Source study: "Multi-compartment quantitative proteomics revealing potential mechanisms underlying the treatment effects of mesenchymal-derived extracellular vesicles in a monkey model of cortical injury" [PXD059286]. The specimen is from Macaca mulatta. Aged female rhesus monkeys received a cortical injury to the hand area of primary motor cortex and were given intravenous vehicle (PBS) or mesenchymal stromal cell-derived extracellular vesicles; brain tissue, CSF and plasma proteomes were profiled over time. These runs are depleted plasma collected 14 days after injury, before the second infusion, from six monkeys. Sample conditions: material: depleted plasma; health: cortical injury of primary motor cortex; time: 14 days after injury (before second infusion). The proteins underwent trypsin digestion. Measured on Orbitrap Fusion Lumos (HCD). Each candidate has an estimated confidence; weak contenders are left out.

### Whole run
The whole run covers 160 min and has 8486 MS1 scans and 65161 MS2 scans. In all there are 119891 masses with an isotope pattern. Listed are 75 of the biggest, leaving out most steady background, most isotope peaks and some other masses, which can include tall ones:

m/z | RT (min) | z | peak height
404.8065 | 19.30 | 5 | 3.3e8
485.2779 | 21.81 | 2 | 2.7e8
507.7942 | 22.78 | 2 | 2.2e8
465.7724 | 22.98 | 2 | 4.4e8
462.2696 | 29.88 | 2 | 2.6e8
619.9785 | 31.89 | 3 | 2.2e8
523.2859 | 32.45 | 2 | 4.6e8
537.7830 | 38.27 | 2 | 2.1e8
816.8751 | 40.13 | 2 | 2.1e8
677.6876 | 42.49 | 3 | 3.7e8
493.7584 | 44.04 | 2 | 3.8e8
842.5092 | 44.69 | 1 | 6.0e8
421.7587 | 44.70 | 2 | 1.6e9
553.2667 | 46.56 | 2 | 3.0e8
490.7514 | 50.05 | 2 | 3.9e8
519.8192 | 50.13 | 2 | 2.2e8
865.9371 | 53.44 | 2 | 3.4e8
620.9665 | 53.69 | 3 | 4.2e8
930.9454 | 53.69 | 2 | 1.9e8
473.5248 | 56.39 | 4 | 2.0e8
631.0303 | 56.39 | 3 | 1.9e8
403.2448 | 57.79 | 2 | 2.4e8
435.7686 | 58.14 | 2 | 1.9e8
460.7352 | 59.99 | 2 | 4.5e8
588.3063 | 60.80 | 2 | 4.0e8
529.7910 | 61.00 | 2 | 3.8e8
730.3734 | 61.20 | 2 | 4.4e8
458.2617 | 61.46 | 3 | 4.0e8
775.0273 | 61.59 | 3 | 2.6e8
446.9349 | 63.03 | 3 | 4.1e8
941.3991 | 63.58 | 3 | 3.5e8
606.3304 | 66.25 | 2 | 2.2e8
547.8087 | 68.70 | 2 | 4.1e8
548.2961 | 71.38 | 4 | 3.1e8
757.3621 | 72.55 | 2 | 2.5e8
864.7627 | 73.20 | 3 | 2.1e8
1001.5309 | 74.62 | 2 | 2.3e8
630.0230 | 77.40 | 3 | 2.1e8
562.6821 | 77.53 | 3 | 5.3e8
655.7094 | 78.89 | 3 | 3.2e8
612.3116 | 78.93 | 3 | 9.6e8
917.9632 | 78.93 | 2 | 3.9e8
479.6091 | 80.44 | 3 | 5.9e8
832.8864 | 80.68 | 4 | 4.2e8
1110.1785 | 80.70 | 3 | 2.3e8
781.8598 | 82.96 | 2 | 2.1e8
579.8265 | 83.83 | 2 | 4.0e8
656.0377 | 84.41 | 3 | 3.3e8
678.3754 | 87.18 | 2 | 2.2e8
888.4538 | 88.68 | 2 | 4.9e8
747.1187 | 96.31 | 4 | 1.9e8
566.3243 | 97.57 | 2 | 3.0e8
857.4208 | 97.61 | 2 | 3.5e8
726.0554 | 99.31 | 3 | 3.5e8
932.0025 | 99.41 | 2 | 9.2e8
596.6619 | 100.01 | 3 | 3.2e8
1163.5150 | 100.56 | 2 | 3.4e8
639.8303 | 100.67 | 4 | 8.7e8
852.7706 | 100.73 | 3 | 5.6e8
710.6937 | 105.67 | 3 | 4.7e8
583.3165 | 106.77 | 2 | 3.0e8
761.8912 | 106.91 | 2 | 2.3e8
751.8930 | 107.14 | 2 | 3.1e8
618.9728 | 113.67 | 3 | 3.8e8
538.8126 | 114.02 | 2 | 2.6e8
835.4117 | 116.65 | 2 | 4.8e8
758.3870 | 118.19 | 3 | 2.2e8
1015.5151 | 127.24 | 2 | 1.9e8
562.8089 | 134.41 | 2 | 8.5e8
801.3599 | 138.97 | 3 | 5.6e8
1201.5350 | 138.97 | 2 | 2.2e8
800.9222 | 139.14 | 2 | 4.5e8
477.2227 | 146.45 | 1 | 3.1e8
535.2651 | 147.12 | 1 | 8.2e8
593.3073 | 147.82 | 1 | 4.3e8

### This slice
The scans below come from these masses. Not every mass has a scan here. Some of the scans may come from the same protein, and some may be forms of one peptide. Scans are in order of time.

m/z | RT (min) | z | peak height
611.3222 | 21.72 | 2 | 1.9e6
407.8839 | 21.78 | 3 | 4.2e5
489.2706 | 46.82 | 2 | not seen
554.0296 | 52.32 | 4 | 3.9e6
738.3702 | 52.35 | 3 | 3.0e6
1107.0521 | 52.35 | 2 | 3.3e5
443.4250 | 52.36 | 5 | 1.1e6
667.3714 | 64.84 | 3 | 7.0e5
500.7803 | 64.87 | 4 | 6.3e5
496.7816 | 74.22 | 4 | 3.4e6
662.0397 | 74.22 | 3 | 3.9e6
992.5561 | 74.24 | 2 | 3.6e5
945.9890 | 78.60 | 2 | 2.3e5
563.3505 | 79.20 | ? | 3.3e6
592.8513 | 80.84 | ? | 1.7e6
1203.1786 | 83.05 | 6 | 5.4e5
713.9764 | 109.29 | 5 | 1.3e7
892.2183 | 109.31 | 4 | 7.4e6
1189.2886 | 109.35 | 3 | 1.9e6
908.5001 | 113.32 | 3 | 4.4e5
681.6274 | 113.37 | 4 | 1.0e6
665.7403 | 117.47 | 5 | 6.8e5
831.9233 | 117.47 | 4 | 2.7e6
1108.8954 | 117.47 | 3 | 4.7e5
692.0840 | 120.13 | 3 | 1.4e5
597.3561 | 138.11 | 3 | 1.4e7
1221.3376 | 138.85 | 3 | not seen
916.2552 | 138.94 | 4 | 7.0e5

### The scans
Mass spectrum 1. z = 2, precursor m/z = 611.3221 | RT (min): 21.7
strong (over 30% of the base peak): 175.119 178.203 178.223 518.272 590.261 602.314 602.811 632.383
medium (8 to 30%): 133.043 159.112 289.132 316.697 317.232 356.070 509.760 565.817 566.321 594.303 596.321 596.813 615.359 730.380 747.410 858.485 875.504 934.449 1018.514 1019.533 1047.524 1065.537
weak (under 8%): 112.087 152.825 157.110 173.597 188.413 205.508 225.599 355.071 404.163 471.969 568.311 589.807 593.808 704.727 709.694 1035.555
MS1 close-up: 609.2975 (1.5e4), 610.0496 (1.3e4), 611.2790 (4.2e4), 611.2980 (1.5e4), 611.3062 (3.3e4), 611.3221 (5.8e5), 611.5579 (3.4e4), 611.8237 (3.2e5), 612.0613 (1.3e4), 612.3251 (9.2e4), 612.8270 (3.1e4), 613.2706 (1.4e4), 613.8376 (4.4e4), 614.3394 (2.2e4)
Peptide candidates:
1. SVC[+57.0215]KDSTRIR, 0.99
Protein: Prothrombin (EGK_06305, G7NDG8)
Fragment assignments:
602.811 → precursor-NH3^2
632.383 → y5
518.272 → y8^2
590.261 → b5
175.119 → y1
602.314 → precursor-H2O^2
133.043 → imm. C(cam)
159.112 → a2
730.380 → y6-NH3
747.410 → y6
509.760 → y8-NH3^2
1047.524 → b9
1019.533 → a9
289.132 → int(C[+57.0215]K)
1018.514 → y8-NH3
316.697 → y5^2
875.504 → y7
615.359 → y5-NH3
858.485 → y7-NH3
934.449 → b8
404.163 → int(C[+57.0215]KD)
157.110 → y1-H2O
112.087 → imm. R-NH3

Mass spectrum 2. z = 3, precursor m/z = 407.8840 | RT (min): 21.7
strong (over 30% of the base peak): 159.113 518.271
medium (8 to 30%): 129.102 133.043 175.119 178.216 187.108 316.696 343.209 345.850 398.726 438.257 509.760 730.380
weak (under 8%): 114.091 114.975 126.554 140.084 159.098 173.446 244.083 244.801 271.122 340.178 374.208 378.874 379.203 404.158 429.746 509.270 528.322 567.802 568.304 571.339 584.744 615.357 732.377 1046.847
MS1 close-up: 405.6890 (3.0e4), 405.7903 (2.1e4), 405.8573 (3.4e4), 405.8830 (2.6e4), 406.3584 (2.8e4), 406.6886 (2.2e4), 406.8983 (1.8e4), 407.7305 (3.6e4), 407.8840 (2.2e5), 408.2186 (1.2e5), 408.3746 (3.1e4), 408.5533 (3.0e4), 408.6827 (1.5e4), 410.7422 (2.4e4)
The same neutral mass as scan 1, in a different charge state and at about the same time. Recurring here: scan 1's y1, y5^2 and y8^2.
Peptide candidates:
1. SVC[+57.0215]KDSTRIR, 0.99
Protein: Prothrombin (EGK_06305, G7NDG8)
Fragment assignments:
518.271 → y8^2
159.113 → a2
316.696 → y5^2
438.257 → y7^2
509.760 → y8-NH3^2
345.850 → y8^3
175.119 → y1
133.043 → imm. C(cam)
187.108 → b2
730.380 → y6-NH3
374.208 → y6^2
509.270 → y8-H2O^2
378.874 → y9^3
615.357 → y5-NH3
429.746 → y7-NH3^2
404.158 → int(C[+57.0215]KD)
567.802 → y9^2
528.322 → y4-NH3

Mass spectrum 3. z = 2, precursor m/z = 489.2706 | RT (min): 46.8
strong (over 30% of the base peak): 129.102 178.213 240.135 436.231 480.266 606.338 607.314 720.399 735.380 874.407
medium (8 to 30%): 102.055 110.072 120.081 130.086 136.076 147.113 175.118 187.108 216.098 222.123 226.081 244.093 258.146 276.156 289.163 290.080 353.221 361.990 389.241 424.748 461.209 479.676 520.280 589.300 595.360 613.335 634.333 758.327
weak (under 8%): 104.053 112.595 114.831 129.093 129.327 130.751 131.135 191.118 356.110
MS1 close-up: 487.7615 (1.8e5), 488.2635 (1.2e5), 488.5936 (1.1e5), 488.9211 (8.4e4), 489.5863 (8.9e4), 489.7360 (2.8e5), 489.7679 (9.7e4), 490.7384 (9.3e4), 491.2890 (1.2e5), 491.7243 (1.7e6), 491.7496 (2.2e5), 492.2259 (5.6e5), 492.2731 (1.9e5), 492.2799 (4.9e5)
Peptide candidates:
1. EKISMLEK, 0.99
Protein: Prothrombin (EGK_06305, G7NDG8)
Fragment assignments:
129.102 → y1-H2O
720.399 → y6
240.135 → b2-H2O
607.314 → y5
480.266 → precursor-H2O^2
147.113 → y1
258.146 → b2
520.280 → y4
353.221 → b3-H2O
389.241 → y3
102.055 → a1
461.209 → int(SMLE)
276.156 → y2
424.748 → y7^2
589.300 → b5
130.086 → y1-NH3
104.053 → imm. M

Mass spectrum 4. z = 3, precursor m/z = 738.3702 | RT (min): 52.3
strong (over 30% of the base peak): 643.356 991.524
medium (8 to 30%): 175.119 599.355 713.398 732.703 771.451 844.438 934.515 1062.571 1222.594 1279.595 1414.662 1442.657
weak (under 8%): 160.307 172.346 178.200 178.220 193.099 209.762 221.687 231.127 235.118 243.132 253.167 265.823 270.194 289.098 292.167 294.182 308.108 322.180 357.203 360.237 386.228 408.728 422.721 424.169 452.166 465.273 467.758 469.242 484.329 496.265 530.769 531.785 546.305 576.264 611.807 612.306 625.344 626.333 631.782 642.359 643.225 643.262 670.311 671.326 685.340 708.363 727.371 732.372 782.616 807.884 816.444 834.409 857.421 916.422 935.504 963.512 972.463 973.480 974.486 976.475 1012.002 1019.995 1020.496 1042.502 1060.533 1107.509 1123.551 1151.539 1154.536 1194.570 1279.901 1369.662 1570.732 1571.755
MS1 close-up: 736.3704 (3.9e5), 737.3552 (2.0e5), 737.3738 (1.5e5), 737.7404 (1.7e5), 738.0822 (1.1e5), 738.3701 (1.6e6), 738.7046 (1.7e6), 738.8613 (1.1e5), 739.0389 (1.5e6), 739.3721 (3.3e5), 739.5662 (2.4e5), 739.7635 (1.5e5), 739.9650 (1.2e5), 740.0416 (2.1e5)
Peptide candidates:
1. IRITDNMFC[+57.0215]AGYKPGEGKR, 0.99
Protein: Prothrombin (EGK_06305, G7NDG8)
Fragment assignments:
643.356 → y6
991.524 → y9
844.438 → b7
1442.657 → b12
1279.595 → b11
713.398 → b6
1062.571 → y10
771.451 → y7
175.119 → y1
599.355 → b5
1414.662 → a12
732.703 → precursor-NH3^3
934.515 → y8
360.237 → y3
1020.496 → b18^2 isotope
1151.539 → b9
386.228 → y7^2
292.167 → int(YK)
816.444 → a7
612.306 → y11^2 isotope
496.265 → y9^2
611.807 → y11^2
253.167 → b2-NH3
1019.995 → b18^2
531.785 → y10^2
732.372 → precursor-H2O^3
807.884 → y14^2
972.463 → y17^2
469.242 → int(PGEGK)
322.180 → y6^2
546.305 → y5
834.409 → b14^2
289.098 → int(C[+57.0215]AG)
974.486 → b8-NH3
270.194 → b2
685.340 → y12^2
1369.662 → y12
626.333 → y6-NH3
422.721 → b7^2
484.329 → b4
576.264 → b9^2
357.203 → b6^2
625.344 → y6-H2O
467.758 → y8^2
631.782 → b11-NH3^2
308.108 → int(FC[+57.0215])

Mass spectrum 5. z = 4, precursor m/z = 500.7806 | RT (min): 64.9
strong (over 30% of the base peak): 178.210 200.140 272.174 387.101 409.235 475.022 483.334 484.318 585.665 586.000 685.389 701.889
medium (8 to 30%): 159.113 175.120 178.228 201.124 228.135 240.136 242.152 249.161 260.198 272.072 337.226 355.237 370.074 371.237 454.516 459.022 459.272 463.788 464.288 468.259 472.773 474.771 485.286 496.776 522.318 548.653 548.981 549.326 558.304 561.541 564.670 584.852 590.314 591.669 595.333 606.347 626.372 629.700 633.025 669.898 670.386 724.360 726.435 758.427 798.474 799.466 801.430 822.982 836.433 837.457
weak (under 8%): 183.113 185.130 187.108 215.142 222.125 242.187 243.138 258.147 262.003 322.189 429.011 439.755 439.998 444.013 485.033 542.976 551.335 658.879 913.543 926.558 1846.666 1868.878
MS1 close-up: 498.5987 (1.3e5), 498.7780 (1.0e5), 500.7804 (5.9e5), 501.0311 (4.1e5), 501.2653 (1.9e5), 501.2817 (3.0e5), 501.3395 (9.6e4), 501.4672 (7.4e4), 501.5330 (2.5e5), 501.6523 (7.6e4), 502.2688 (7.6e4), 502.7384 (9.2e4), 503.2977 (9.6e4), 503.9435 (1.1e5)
Peptide candidates:
1. NIEKISM[+15.9949]LEKIYIHPR, 0.99
Protein: Prothrombin (EGK_06305, G7NDG8)
Fragment assignments:
484.318 → int(IEKI)
200.140 → a2
272.174 → y2
685.389 → b6
701.889 → y11^2
409.235 → y3
591.669 → y14^3
798.474 → y6
758.427 → y12^2
522.318 → y4
584.852 → y9^2
548.653 → y13^3
468.259 → y11^3
464.288 → y7^2 isotope
175.120 → y1
463.788 → y7^2
228.135 → b2
926.558 → y7
243.138 → b4^2

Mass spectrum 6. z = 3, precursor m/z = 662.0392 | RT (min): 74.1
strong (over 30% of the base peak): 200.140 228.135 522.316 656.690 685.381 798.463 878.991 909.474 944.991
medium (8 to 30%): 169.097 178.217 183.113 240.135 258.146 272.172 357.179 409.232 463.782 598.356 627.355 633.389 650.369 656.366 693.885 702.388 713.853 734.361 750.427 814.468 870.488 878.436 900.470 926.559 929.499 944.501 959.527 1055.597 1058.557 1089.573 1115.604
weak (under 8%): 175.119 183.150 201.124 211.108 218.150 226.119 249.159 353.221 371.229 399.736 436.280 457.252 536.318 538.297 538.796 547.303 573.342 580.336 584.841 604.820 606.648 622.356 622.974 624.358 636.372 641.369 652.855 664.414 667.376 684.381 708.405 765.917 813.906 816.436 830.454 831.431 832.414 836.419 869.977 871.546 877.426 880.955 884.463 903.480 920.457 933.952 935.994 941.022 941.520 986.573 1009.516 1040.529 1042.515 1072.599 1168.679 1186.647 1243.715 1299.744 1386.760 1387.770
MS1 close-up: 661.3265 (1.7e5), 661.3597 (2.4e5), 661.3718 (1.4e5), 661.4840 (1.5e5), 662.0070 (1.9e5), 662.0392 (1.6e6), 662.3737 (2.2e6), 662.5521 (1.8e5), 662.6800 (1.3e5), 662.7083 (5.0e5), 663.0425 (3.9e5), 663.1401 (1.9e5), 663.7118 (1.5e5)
Against scan 5, this peptide measures about 16.00 Da lighter. The peaks in common include that scan's y1, y2, y3, y4, y6, y7, y7^2 and y9^2. Moved by the same mass, divided by the ion's charge: scan 5's y11^2 to 693.885, y12^2 to 750.427.
Peptide candidates:
1. NIEKISMLEKIYIHPR, 0.99
Protein: Prothrombin (EGK_06305, G7NDG8)
Fragment assignments:
200.140 → a2
685.381 → b6
878.991 → y14^2
798.463 → y6
228.135 → b2
522.316 → y4
814.468 → y13^2
409.232 → y3
750.427 → y12^2
926.559 → y7
240.135 → int(EK-H2O)
272.172 → y2
1055.597 → y8
693.885 → y11^2
1058.557 → b9
656.366 → precursor-NH3^3
929.499 → b8
357.179 → b3
870.488 → y14-NH3^2
650.369 → b11^2
463.782 → y7^2
598.356 → b5
183.113 → int(IS-H2O)
258.146 → int(EK)
175.119 → y1
211.108 → b2-NH3
1168.679 → y9
869.977 → y14-H2O^2
201.124 → int(IS)
1387.770 → y11 isotope
1386.760 → y11
1040.529 → b9-H2O
399.736 → y6^2
371.229 → int(IEK)
1186.647 → b10
1299.744 → b11
816.436 → b7
584.841 → y9^2
641.369 → b11-H2O^2
580.336 → b5-H2O
353.221 → int(IEK-H2O)
667.376 → b6-H2O

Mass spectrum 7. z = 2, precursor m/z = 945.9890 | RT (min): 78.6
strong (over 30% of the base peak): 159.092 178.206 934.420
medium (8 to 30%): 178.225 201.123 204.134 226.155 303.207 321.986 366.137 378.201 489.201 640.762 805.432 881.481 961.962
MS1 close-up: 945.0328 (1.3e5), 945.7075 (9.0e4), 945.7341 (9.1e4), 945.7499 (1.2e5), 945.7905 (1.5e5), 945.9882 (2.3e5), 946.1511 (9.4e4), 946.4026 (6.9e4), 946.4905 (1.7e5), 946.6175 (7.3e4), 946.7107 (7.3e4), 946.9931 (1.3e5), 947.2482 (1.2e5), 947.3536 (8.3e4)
Peptide candidates:
1. VTGWGNLKETWTTNVGK, 0.90
Protein: Prothrombin (EGK_06305, G7NDG8)
Fragment assignments:
159.092 → imm. W
204.134 → y2
201.123 → b2
805.432 → y7
303.207 → y3

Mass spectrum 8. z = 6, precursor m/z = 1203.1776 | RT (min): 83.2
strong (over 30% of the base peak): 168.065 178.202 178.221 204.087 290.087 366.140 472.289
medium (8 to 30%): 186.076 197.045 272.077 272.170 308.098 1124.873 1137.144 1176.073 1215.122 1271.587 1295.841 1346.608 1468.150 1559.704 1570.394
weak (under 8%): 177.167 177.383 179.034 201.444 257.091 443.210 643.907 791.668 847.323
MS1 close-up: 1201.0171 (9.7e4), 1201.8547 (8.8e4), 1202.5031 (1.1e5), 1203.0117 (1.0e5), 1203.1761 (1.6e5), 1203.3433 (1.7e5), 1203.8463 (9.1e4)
Peptide candidates: not identified

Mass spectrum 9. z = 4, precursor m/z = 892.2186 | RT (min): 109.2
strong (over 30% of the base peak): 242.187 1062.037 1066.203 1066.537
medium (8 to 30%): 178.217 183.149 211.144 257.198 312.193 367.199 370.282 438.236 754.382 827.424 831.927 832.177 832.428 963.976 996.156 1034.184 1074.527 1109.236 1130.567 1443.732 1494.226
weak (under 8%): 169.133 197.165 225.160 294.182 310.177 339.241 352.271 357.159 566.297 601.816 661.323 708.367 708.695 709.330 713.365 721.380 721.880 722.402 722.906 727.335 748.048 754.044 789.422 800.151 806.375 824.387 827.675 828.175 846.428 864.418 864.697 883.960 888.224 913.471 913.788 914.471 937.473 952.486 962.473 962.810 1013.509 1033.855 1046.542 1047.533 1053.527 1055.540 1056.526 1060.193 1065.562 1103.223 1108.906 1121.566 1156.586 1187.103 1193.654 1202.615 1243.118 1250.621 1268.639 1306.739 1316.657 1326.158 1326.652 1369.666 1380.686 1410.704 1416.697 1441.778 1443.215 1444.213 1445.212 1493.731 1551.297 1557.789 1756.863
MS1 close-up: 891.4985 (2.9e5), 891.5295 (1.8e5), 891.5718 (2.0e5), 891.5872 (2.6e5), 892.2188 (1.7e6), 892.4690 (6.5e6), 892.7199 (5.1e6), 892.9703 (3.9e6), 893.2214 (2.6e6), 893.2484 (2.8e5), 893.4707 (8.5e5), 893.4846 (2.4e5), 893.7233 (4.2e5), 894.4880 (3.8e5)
Peptide candidates:
1. LKKPITFSDYIHPVC[+57.0215]LPDRETAASLFQAGYK, 0.99
Protein: Prothrombin (EGK_06305, G7NDG8)
Fragment assignments:
1066.537 → y28^3 isotope
1062.037 → y19^2
1066.203 → y28^3
242.187 → b2
832.177 → y29^4 isotope
832.428 → y29^4 2nd isotope
1130.567 → y20^2
183.149 → int(PI-CO)
257.198 → int(KK)
1109.236 → y29^3 isotope
831.927 → y29^4
1494.226 → y26^2 isotope
996.156 → y26^3
312.193 → int(PIT)
370.282 → b3
367.199 → y3
754.382 → y20^3 isotope
438.236 → y4
211.144 → int(PI)
1034.184 → y27^3 isotope
963.976 → y17^2
827.424 → y15^2
1187.103 → y21^2
1306.739 → b11
1369.666 → y24^2
1013.509 → y18^2
1326.652 → y23^2 isotope
661.323 → int(PITFSD)
1108.906 → y29^3
722.906 → b12^2 isotope
1268.639 → y22^2
1493.731 → y26^2
754.044 → y20^3
310.177 → y2
721.880 → y13^2 isotope
722.402 → b12^2
962.810 → y25^3 isotope
713.365 → y6
721.380 → y13^2
566.297 → y5
1121.566 → y20-H2O^2
1443.215 → y25^2
1193.654 → b10
352.271 → b3-H2O
225.160 → b2-NH3
1053.527 → y19-NH3^2
914.471 → y8 isotope
1326.158 → y23^2
883.960 → y16^2
913.471 → y8
339.241 → int(KPI)
294.182 → int(PIT-H2O)
1033.855 → y27^3
708.367 → y19^3
962.473 → y25^3
1156.586 → y11
357.159 → int(PVC[+57.0215])
1055.540 → y10

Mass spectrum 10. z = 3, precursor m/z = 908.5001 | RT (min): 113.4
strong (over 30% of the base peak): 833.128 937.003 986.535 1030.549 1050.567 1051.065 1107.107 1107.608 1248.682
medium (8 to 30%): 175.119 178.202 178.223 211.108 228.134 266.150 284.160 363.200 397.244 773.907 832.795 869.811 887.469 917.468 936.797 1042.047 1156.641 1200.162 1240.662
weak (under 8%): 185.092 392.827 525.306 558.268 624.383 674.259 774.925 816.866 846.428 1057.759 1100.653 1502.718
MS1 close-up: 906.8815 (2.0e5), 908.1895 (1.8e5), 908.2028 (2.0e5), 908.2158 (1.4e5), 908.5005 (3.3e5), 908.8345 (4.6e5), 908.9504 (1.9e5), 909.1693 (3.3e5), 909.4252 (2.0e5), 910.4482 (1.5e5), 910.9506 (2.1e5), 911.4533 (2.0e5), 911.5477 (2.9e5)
Peptide candidates:
1. VQPSVLQVVNLPIVERSVC[+57.0215]KDSTR, 0.90
Protein: Prothrombin (EGK_06305, G7NDG8)
Fragment assignments:
1248.682 → y22^2
1107.608 → y19^2 isotope
1051.065 → y18^2 isotope
937.003 → y16^2
1107.107 → y19^2
986.535 → y17^2
833.128 → y22^3 isotope
1050.567 → y18^2
228.134 → b2
266.150 → int(PSV-H2O)
773.907 → y13^2
887.469 → y15^2
284.160 → int(PSV)
832.795 → y22^3
363.200 → y3
1200.162 → y21^2
211.108 → b2-NH3
1156.641 → y20^2
175.119 → y1
1042.047 → y18-NH3^2
397.244 → int(PSVL)
525.306 → int(PSVLQ)
185.092 → int(PS)

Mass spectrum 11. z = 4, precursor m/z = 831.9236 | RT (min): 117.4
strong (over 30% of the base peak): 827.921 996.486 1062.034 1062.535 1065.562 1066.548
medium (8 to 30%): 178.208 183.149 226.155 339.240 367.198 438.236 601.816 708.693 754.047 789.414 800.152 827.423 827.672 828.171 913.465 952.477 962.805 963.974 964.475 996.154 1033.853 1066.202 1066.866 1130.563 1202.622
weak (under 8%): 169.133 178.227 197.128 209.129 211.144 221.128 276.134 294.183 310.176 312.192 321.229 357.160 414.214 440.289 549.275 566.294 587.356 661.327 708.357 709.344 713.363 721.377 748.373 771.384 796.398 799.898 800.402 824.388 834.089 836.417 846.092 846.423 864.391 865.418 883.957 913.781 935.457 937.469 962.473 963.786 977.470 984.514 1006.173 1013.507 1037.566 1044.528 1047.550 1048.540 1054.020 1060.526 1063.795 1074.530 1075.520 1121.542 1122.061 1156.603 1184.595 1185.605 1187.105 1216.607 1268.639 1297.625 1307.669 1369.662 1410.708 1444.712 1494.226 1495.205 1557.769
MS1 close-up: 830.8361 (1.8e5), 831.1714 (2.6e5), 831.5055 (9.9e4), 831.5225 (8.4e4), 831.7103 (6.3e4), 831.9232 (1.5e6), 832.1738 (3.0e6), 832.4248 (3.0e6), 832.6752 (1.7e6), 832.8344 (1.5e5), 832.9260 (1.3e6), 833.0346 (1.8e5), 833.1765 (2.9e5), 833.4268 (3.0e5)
Against scan 9, this peptide measures about 241.18 Da lighter. Shared peaks include scan 9's y20^3, y21^2, y22^2, y24^2, y25^3, y26^3, y27^3 and y28^3. Moved by the same mass, divided by the ion's charge: that scan's b10 to 952.477 (b8 here), b11 to 1065.562 (b9 here), b12^2 to 601.816 (b10^2 here).
Peptide candidates:
1. KPITFSDYIHPVC[+57.0215]LPDRETAASLFQAGYK, 0.99
Protein: Prothrombin (EGK_06305, G7NDG8)
Fragment assignments:
1062.535 → y19^2 isotope
1062.034 → y19^2
827.921 → b14-NH3^2
1065.562 → b9
996.486 → y26^3 isotope
964.475 → y17^2 isotope
183.149 → int(PI-CO)
827.672 → precursor-NH3^4
1130.563 → y20^2
996.154 → y26^3
827.423 → y15^2
438.236 → y4
1202.622 → b10
1066.202 → y28^3
367.198 → y3
952.477 → b8
963.974 → y17^2
601.816 → b10^2
708.693 → y19^3 isotope
789.414 → b7
962.805 → y25^3 isotope
754.047 → y20^3
226.155 → b2
1033.853 → y27^3
800.152 → y28^4 isotope
339.240 → b3
321.229 → b3-H2O
211.144 → int(PI)
310.176 → y2
708.357 → y19^3
169.133 → int(PV-CO)
1047.550 → b9-H2O
713.363 → y6
846.423 → y22^3 isotope
312.192 → int(PIT)
1013.507 → y18^2
800.402 → y28^4 2nd isotope
1048.540 → b9-NH3
721.377 → y13^2
357.160 → int(PVC[+57.0215])
883.957 → y16^2
566.294 → y5
414.214 → int(YIH)
1187.105 → y21^2
1122.061 → y20-NH3^2
846.092 → y22^3
440.289 → b4
197.128 → int(PV)
1185.605 → b10-NH3
1369.662 → y24^2
1037.566 → a9
276.134 → int(FQ)
984.514 → y9
1156.603 → y11
962.473 → y25^3
1268.639 → y22^2
587.356 → b5
209.129 → b2-NH3
935.457 → b8-NH3
771.384 → b13-NH3^2
294.183 → b5^2
799.898 → y28^4

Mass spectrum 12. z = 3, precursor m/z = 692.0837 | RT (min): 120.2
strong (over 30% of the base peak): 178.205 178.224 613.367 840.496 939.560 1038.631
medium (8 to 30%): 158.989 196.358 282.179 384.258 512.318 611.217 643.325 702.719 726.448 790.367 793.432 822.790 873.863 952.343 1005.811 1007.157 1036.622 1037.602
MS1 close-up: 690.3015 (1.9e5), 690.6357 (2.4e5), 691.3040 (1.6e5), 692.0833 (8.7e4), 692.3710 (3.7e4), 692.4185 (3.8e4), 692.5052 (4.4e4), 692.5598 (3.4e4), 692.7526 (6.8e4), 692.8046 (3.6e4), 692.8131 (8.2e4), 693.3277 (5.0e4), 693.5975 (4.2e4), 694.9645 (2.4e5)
Peptide candidates:
1. VGKVQPSVLQVVNLPIVER, 0.90
Protein: Prothrombin (EGK_06305, G7NDG8)
Fragment assignments:
613.367 → y5
840.496 → y7
939.560 → y8
1038.631 → y9
1036.622 → b10
726.448 → y6
512.318 → b5
384.258 → b4

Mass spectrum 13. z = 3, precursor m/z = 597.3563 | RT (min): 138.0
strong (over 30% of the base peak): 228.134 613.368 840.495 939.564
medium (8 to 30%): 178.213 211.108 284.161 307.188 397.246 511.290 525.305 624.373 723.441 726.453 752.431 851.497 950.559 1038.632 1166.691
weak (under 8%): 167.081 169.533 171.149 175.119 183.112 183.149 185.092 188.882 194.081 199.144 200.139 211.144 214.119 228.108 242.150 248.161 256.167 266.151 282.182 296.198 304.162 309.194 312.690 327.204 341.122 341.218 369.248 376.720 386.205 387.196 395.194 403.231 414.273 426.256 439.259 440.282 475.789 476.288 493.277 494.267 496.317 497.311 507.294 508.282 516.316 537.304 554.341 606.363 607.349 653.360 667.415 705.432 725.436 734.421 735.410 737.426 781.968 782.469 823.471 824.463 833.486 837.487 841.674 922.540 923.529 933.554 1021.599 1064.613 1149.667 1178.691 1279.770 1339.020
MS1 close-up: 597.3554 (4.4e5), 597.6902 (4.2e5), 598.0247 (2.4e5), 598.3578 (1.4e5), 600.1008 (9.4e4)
Peptide candidates:
1. VQPSVLQVVNLPIVER, 0.50
2. VQPSVLQVVNLPLVER, 0.50
Mass alone cannot separate the I and L versions.
Protein: Prothrombin (EGK_06305, G7NDG8)
Fragment assignments for the first candidate:
613.368 → y5
840.495 → y7
228.134 → b2
939.564 → y8
624.373 → b6
752.431 → b7
525.305 → int(PSVLQ)
1038.632 → y9
851.497 → b8
726.453 → y6
284.161 → int(PSV)
211.108 → b2-NH3
307.188 → y5^2
1166.691 → y10
397.246 → int(PSVL)
511.290 → b5
200.139 → a2
266.151 → int(PSV-H2O)
214.119 → int(VN)
403.231 → y3
175.119 → y1
493.277 → b5-H2O
837.487 → y15-NH3^2
922.540 → y8-NH3
1279.770 → y11
606.363 → b6-H2O
516.316 → y4
242.150 → int(LQ)
823.471 → y7-NH3
341.218 → int(VLQ)
782.469 → y14^2 isotope
833.486 → b8-H2O
183.149 → int(LP-CO)
781.968 → y14^2
167.081 → int(PS-H2O)
185.092 → int(PS)
607.349 → b6-NH3
734.421 → b7-H2O
735.410 → b7-NH3
304.162 → y2
1149.667 → y10-NH3
211.144 → int(LP)
327.204 → int(QVV)
1021.599 → y9-NH3
1064.613 → b10
395.194 → b4-NH3
494.267 → b5-NH3
171.149 → int(VV-CO)
386.205 → y3-NH3
439.259 → int(PIVE)
199.144 → int(VV)

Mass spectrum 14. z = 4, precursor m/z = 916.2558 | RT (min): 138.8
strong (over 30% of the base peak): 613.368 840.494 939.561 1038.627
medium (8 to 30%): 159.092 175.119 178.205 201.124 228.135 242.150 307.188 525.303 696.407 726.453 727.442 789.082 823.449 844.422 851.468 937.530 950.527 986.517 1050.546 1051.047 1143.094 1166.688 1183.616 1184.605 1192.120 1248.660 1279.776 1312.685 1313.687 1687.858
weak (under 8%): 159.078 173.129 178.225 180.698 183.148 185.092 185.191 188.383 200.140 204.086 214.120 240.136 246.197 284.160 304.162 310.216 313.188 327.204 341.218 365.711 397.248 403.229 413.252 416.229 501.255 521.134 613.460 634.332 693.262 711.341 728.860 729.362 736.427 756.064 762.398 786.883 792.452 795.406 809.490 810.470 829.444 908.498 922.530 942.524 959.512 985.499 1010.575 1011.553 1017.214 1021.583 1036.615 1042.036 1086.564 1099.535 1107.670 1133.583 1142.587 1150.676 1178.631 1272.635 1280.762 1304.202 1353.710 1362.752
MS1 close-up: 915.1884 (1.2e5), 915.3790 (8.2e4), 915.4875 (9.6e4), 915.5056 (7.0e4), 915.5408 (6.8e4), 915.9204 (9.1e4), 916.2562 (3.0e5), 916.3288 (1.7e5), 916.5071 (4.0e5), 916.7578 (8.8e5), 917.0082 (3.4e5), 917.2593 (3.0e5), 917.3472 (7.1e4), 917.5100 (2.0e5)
Against scan 12, this peptide measures about 1587.76 Da heavier. The peaks in common include scan 12's y5, y6, y7, y8 and y9.
Peptide candidates:
1. VTGWGNLKETWTTNVGKVQPSVLQVVNLPIVER, 0.99
Protein: Prothrombin (EGK_06305, G7NDG8)
Fragment assignments:
613.368 → y5
840.494 → y7
939.561 → y8
1038.627 → y9
1051.047 → b19^2 isotope
1166.688 → y10
726.453 → y6
1192.120 → b22^2
1050.546 → b19^2
242.150 → int(LQ)
1248.660 → b23^2
1312.685 → b24^2
525.303 → int(PSVLQ)
986.517 → b18^2
1143.094 → b21^2 isotope
175.119 → y1
844.422 → b15^2
159.092 → imm. W
228.135 → int(NL)
1687.858 → b15
201.124 → b2
1183.616 → b22-NH3^2
1279.776 → y11
307.188 → y5^2
1133.583 → b21-H2O^2
985.499 → b9
1142.587 → b21^2
1272.635 → b11
341.218 → int(VLQ)
214.120 → int(NV)
403.229 → y3
1086.564 → b10
200.140 → int(NL-CO)
304.162 → y2
1304.202 → b24-NH3^2
413.252 → int(GNLK)
173.129 → a2
397.248 → int(PSVL)
1017.214 → b28^3
1353.710 → b25-NH3^2
908.498 → b25^3
1042.036 → b19-NH3^2
922.530 → y8-NH3
185.092 → int(PS)
327.204 → int(QVV)
729.362 → b13-NH3^2
728.860 → b13-H2O^2
711.341 → b7-NH3
240.136 → b3-H2O
501.255 → b5
313.188 → int(VVN)
159.078 → int(TG)
284.160 → int(PSV)

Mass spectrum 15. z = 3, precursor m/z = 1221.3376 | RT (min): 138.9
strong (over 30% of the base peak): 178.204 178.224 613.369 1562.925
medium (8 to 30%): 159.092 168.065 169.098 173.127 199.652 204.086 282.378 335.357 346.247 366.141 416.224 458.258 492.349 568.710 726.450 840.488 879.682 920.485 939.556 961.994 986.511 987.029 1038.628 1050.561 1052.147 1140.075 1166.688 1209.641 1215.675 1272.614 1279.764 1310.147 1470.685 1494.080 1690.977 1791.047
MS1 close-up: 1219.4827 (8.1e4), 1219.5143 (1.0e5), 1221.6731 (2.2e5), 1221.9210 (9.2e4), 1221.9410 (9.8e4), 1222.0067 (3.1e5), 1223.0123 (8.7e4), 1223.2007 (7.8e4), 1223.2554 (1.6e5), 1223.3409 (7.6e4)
The same neutral mass as scan 14, at another charge and at about the same time. The peaks in common include scan 14's b19^2, y5, y6, y7, y8, y9, y10 and y11.
Peptide candidates:
1. VTGWGNLKETWTTNVGKVQPSVLQVVNLPIVER, 0.90
Protein: Prothrombin (EGK_06305, G7NDG8)
Fragment assignments:
1562.925 → y14
613.369 → y5
939.556 → y8
1279.764 → y11
1166.688 → y10
1690.977 → y15
986.511 → b18^2
1038.628 → y9
1050.561 → b19^2
159.092 → imm. W
840.488 → y7
173.127 → a2
1215.675 → precursor-NH3^3
1272.614 → b11
726.450 → y6

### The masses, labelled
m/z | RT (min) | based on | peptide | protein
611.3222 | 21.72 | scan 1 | SVC[+57.0215]KDSTRIR | Prothrombin (G7NDG8)
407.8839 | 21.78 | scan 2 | SVC[+57.0215]KDSTRIR | Prothrombin (G7NDG8)
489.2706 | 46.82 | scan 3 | EKISMLEK | Prothrombin (G7NDG8)
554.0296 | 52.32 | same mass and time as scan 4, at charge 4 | IRITDNMFC[+57.0215]AGYKPGEGKR | Prothrombin (G7NDG8)
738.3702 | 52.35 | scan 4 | IRITDNMFC[+57.0215]AGYKPGEGKR | Prothrombin (G7NDG8)
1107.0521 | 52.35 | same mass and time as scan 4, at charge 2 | IRITDNMFC[+57.0215]AGYKPGEGKR | Prothrombin (G7NDG8)
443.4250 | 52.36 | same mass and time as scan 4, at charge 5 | IRITDNMFC[+57.0215]AGYKPGEGKR | Prothrombin (G7NDG8)
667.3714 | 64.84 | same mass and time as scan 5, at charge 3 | NIEKISM[+15.9949]LEKIYIHPR | Prothrombin (G7NDG8)
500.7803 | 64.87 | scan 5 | NIEKISM[+15.9949]LEKIYIHPR | Prothrombin (G7NDG8)
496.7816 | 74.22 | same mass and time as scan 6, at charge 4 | NIEKISMLEKIYIHPR | Prothrombin (G7NDG8)
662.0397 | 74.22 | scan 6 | NIEKISMLEKIYIHPR | Prothrombin (G7NDG8)
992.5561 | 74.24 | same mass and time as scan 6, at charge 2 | NIEKISMLEKIYIHPR | Prothrombin (G7NDG8)
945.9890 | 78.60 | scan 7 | VTGWGNLKETWTTNVGK | Prothrombin (G7NDG8)
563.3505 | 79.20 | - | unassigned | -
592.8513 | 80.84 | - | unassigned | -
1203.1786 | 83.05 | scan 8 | unassigned | -
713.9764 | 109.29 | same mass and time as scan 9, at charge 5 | LKKPITFSDYIHPVC[+57.0215]LPDRETAASLFQAGYK | Prothrombin (G7NDG8)
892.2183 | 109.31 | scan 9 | LKKPITFSDYIHPVC[+57.0215]LPDRETAASLFQAGYK | Prothrombin (G7NDG8)
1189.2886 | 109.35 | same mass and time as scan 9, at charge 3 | LKKPITFSDYIHPVC[+57.0215]LPDRETAASLFQAGYK | Prothrombin (G7NDG8)
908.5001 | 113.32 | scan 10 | VQPSVLQVVNLPIVERSVC[+57.0215]KDSTR | Prothrombin (G7NDG8)
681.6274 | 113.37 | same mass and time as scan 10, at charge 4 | VQPSVLQVVNLPIVERSVC[+57.0215]KDSTR | Prothrombin (G7NDG8)
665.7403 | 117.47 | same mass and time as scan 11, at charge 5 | KPITFSDYIHPVC[+57.0215]LPDRETAASLFQAGYK | Prothrombin (G7NDG8)
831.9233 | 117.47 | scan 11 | KPITFSDYIHPVC[+57.0215]LPDRETAASLFQAGYK | Prothrombin (G7NDG8)
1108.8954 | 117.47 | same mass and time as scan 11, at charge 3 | KPITFSDYIHPVC[+57.0215]LPDRETAASLFQAGYK | Prothrombin (G7NDG8)
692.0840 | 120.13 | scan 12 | VGKVQPSVLQVVNLPIVER | Prothrombin (G7NDG8)
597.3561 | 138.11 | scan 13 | VQPSVLQVVNLPIVER (I or L uncertain) | Prothrombin (G7NDG8)
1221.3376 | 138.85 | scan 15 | VTGWGNLKETWTTNVGKVQPSVLQVVNLPIVER | Prothrombin (G7NDG8)
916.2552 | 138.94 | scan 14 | VTGWGNLKETWTTNVGKVQPSVLQVVNLPIVER | Prothrombin (G7NDG8)

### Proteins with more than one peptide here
- Scans 1, 2, 3, 4, 5, 6, 7, 9, 10, 11, 12, 13, 14 and 15: 11 peptides of Prothrombin (EGK_06305, G7NDG8). These scans cover residues 435-450, 466-496 and 499-558 of its 620 residues.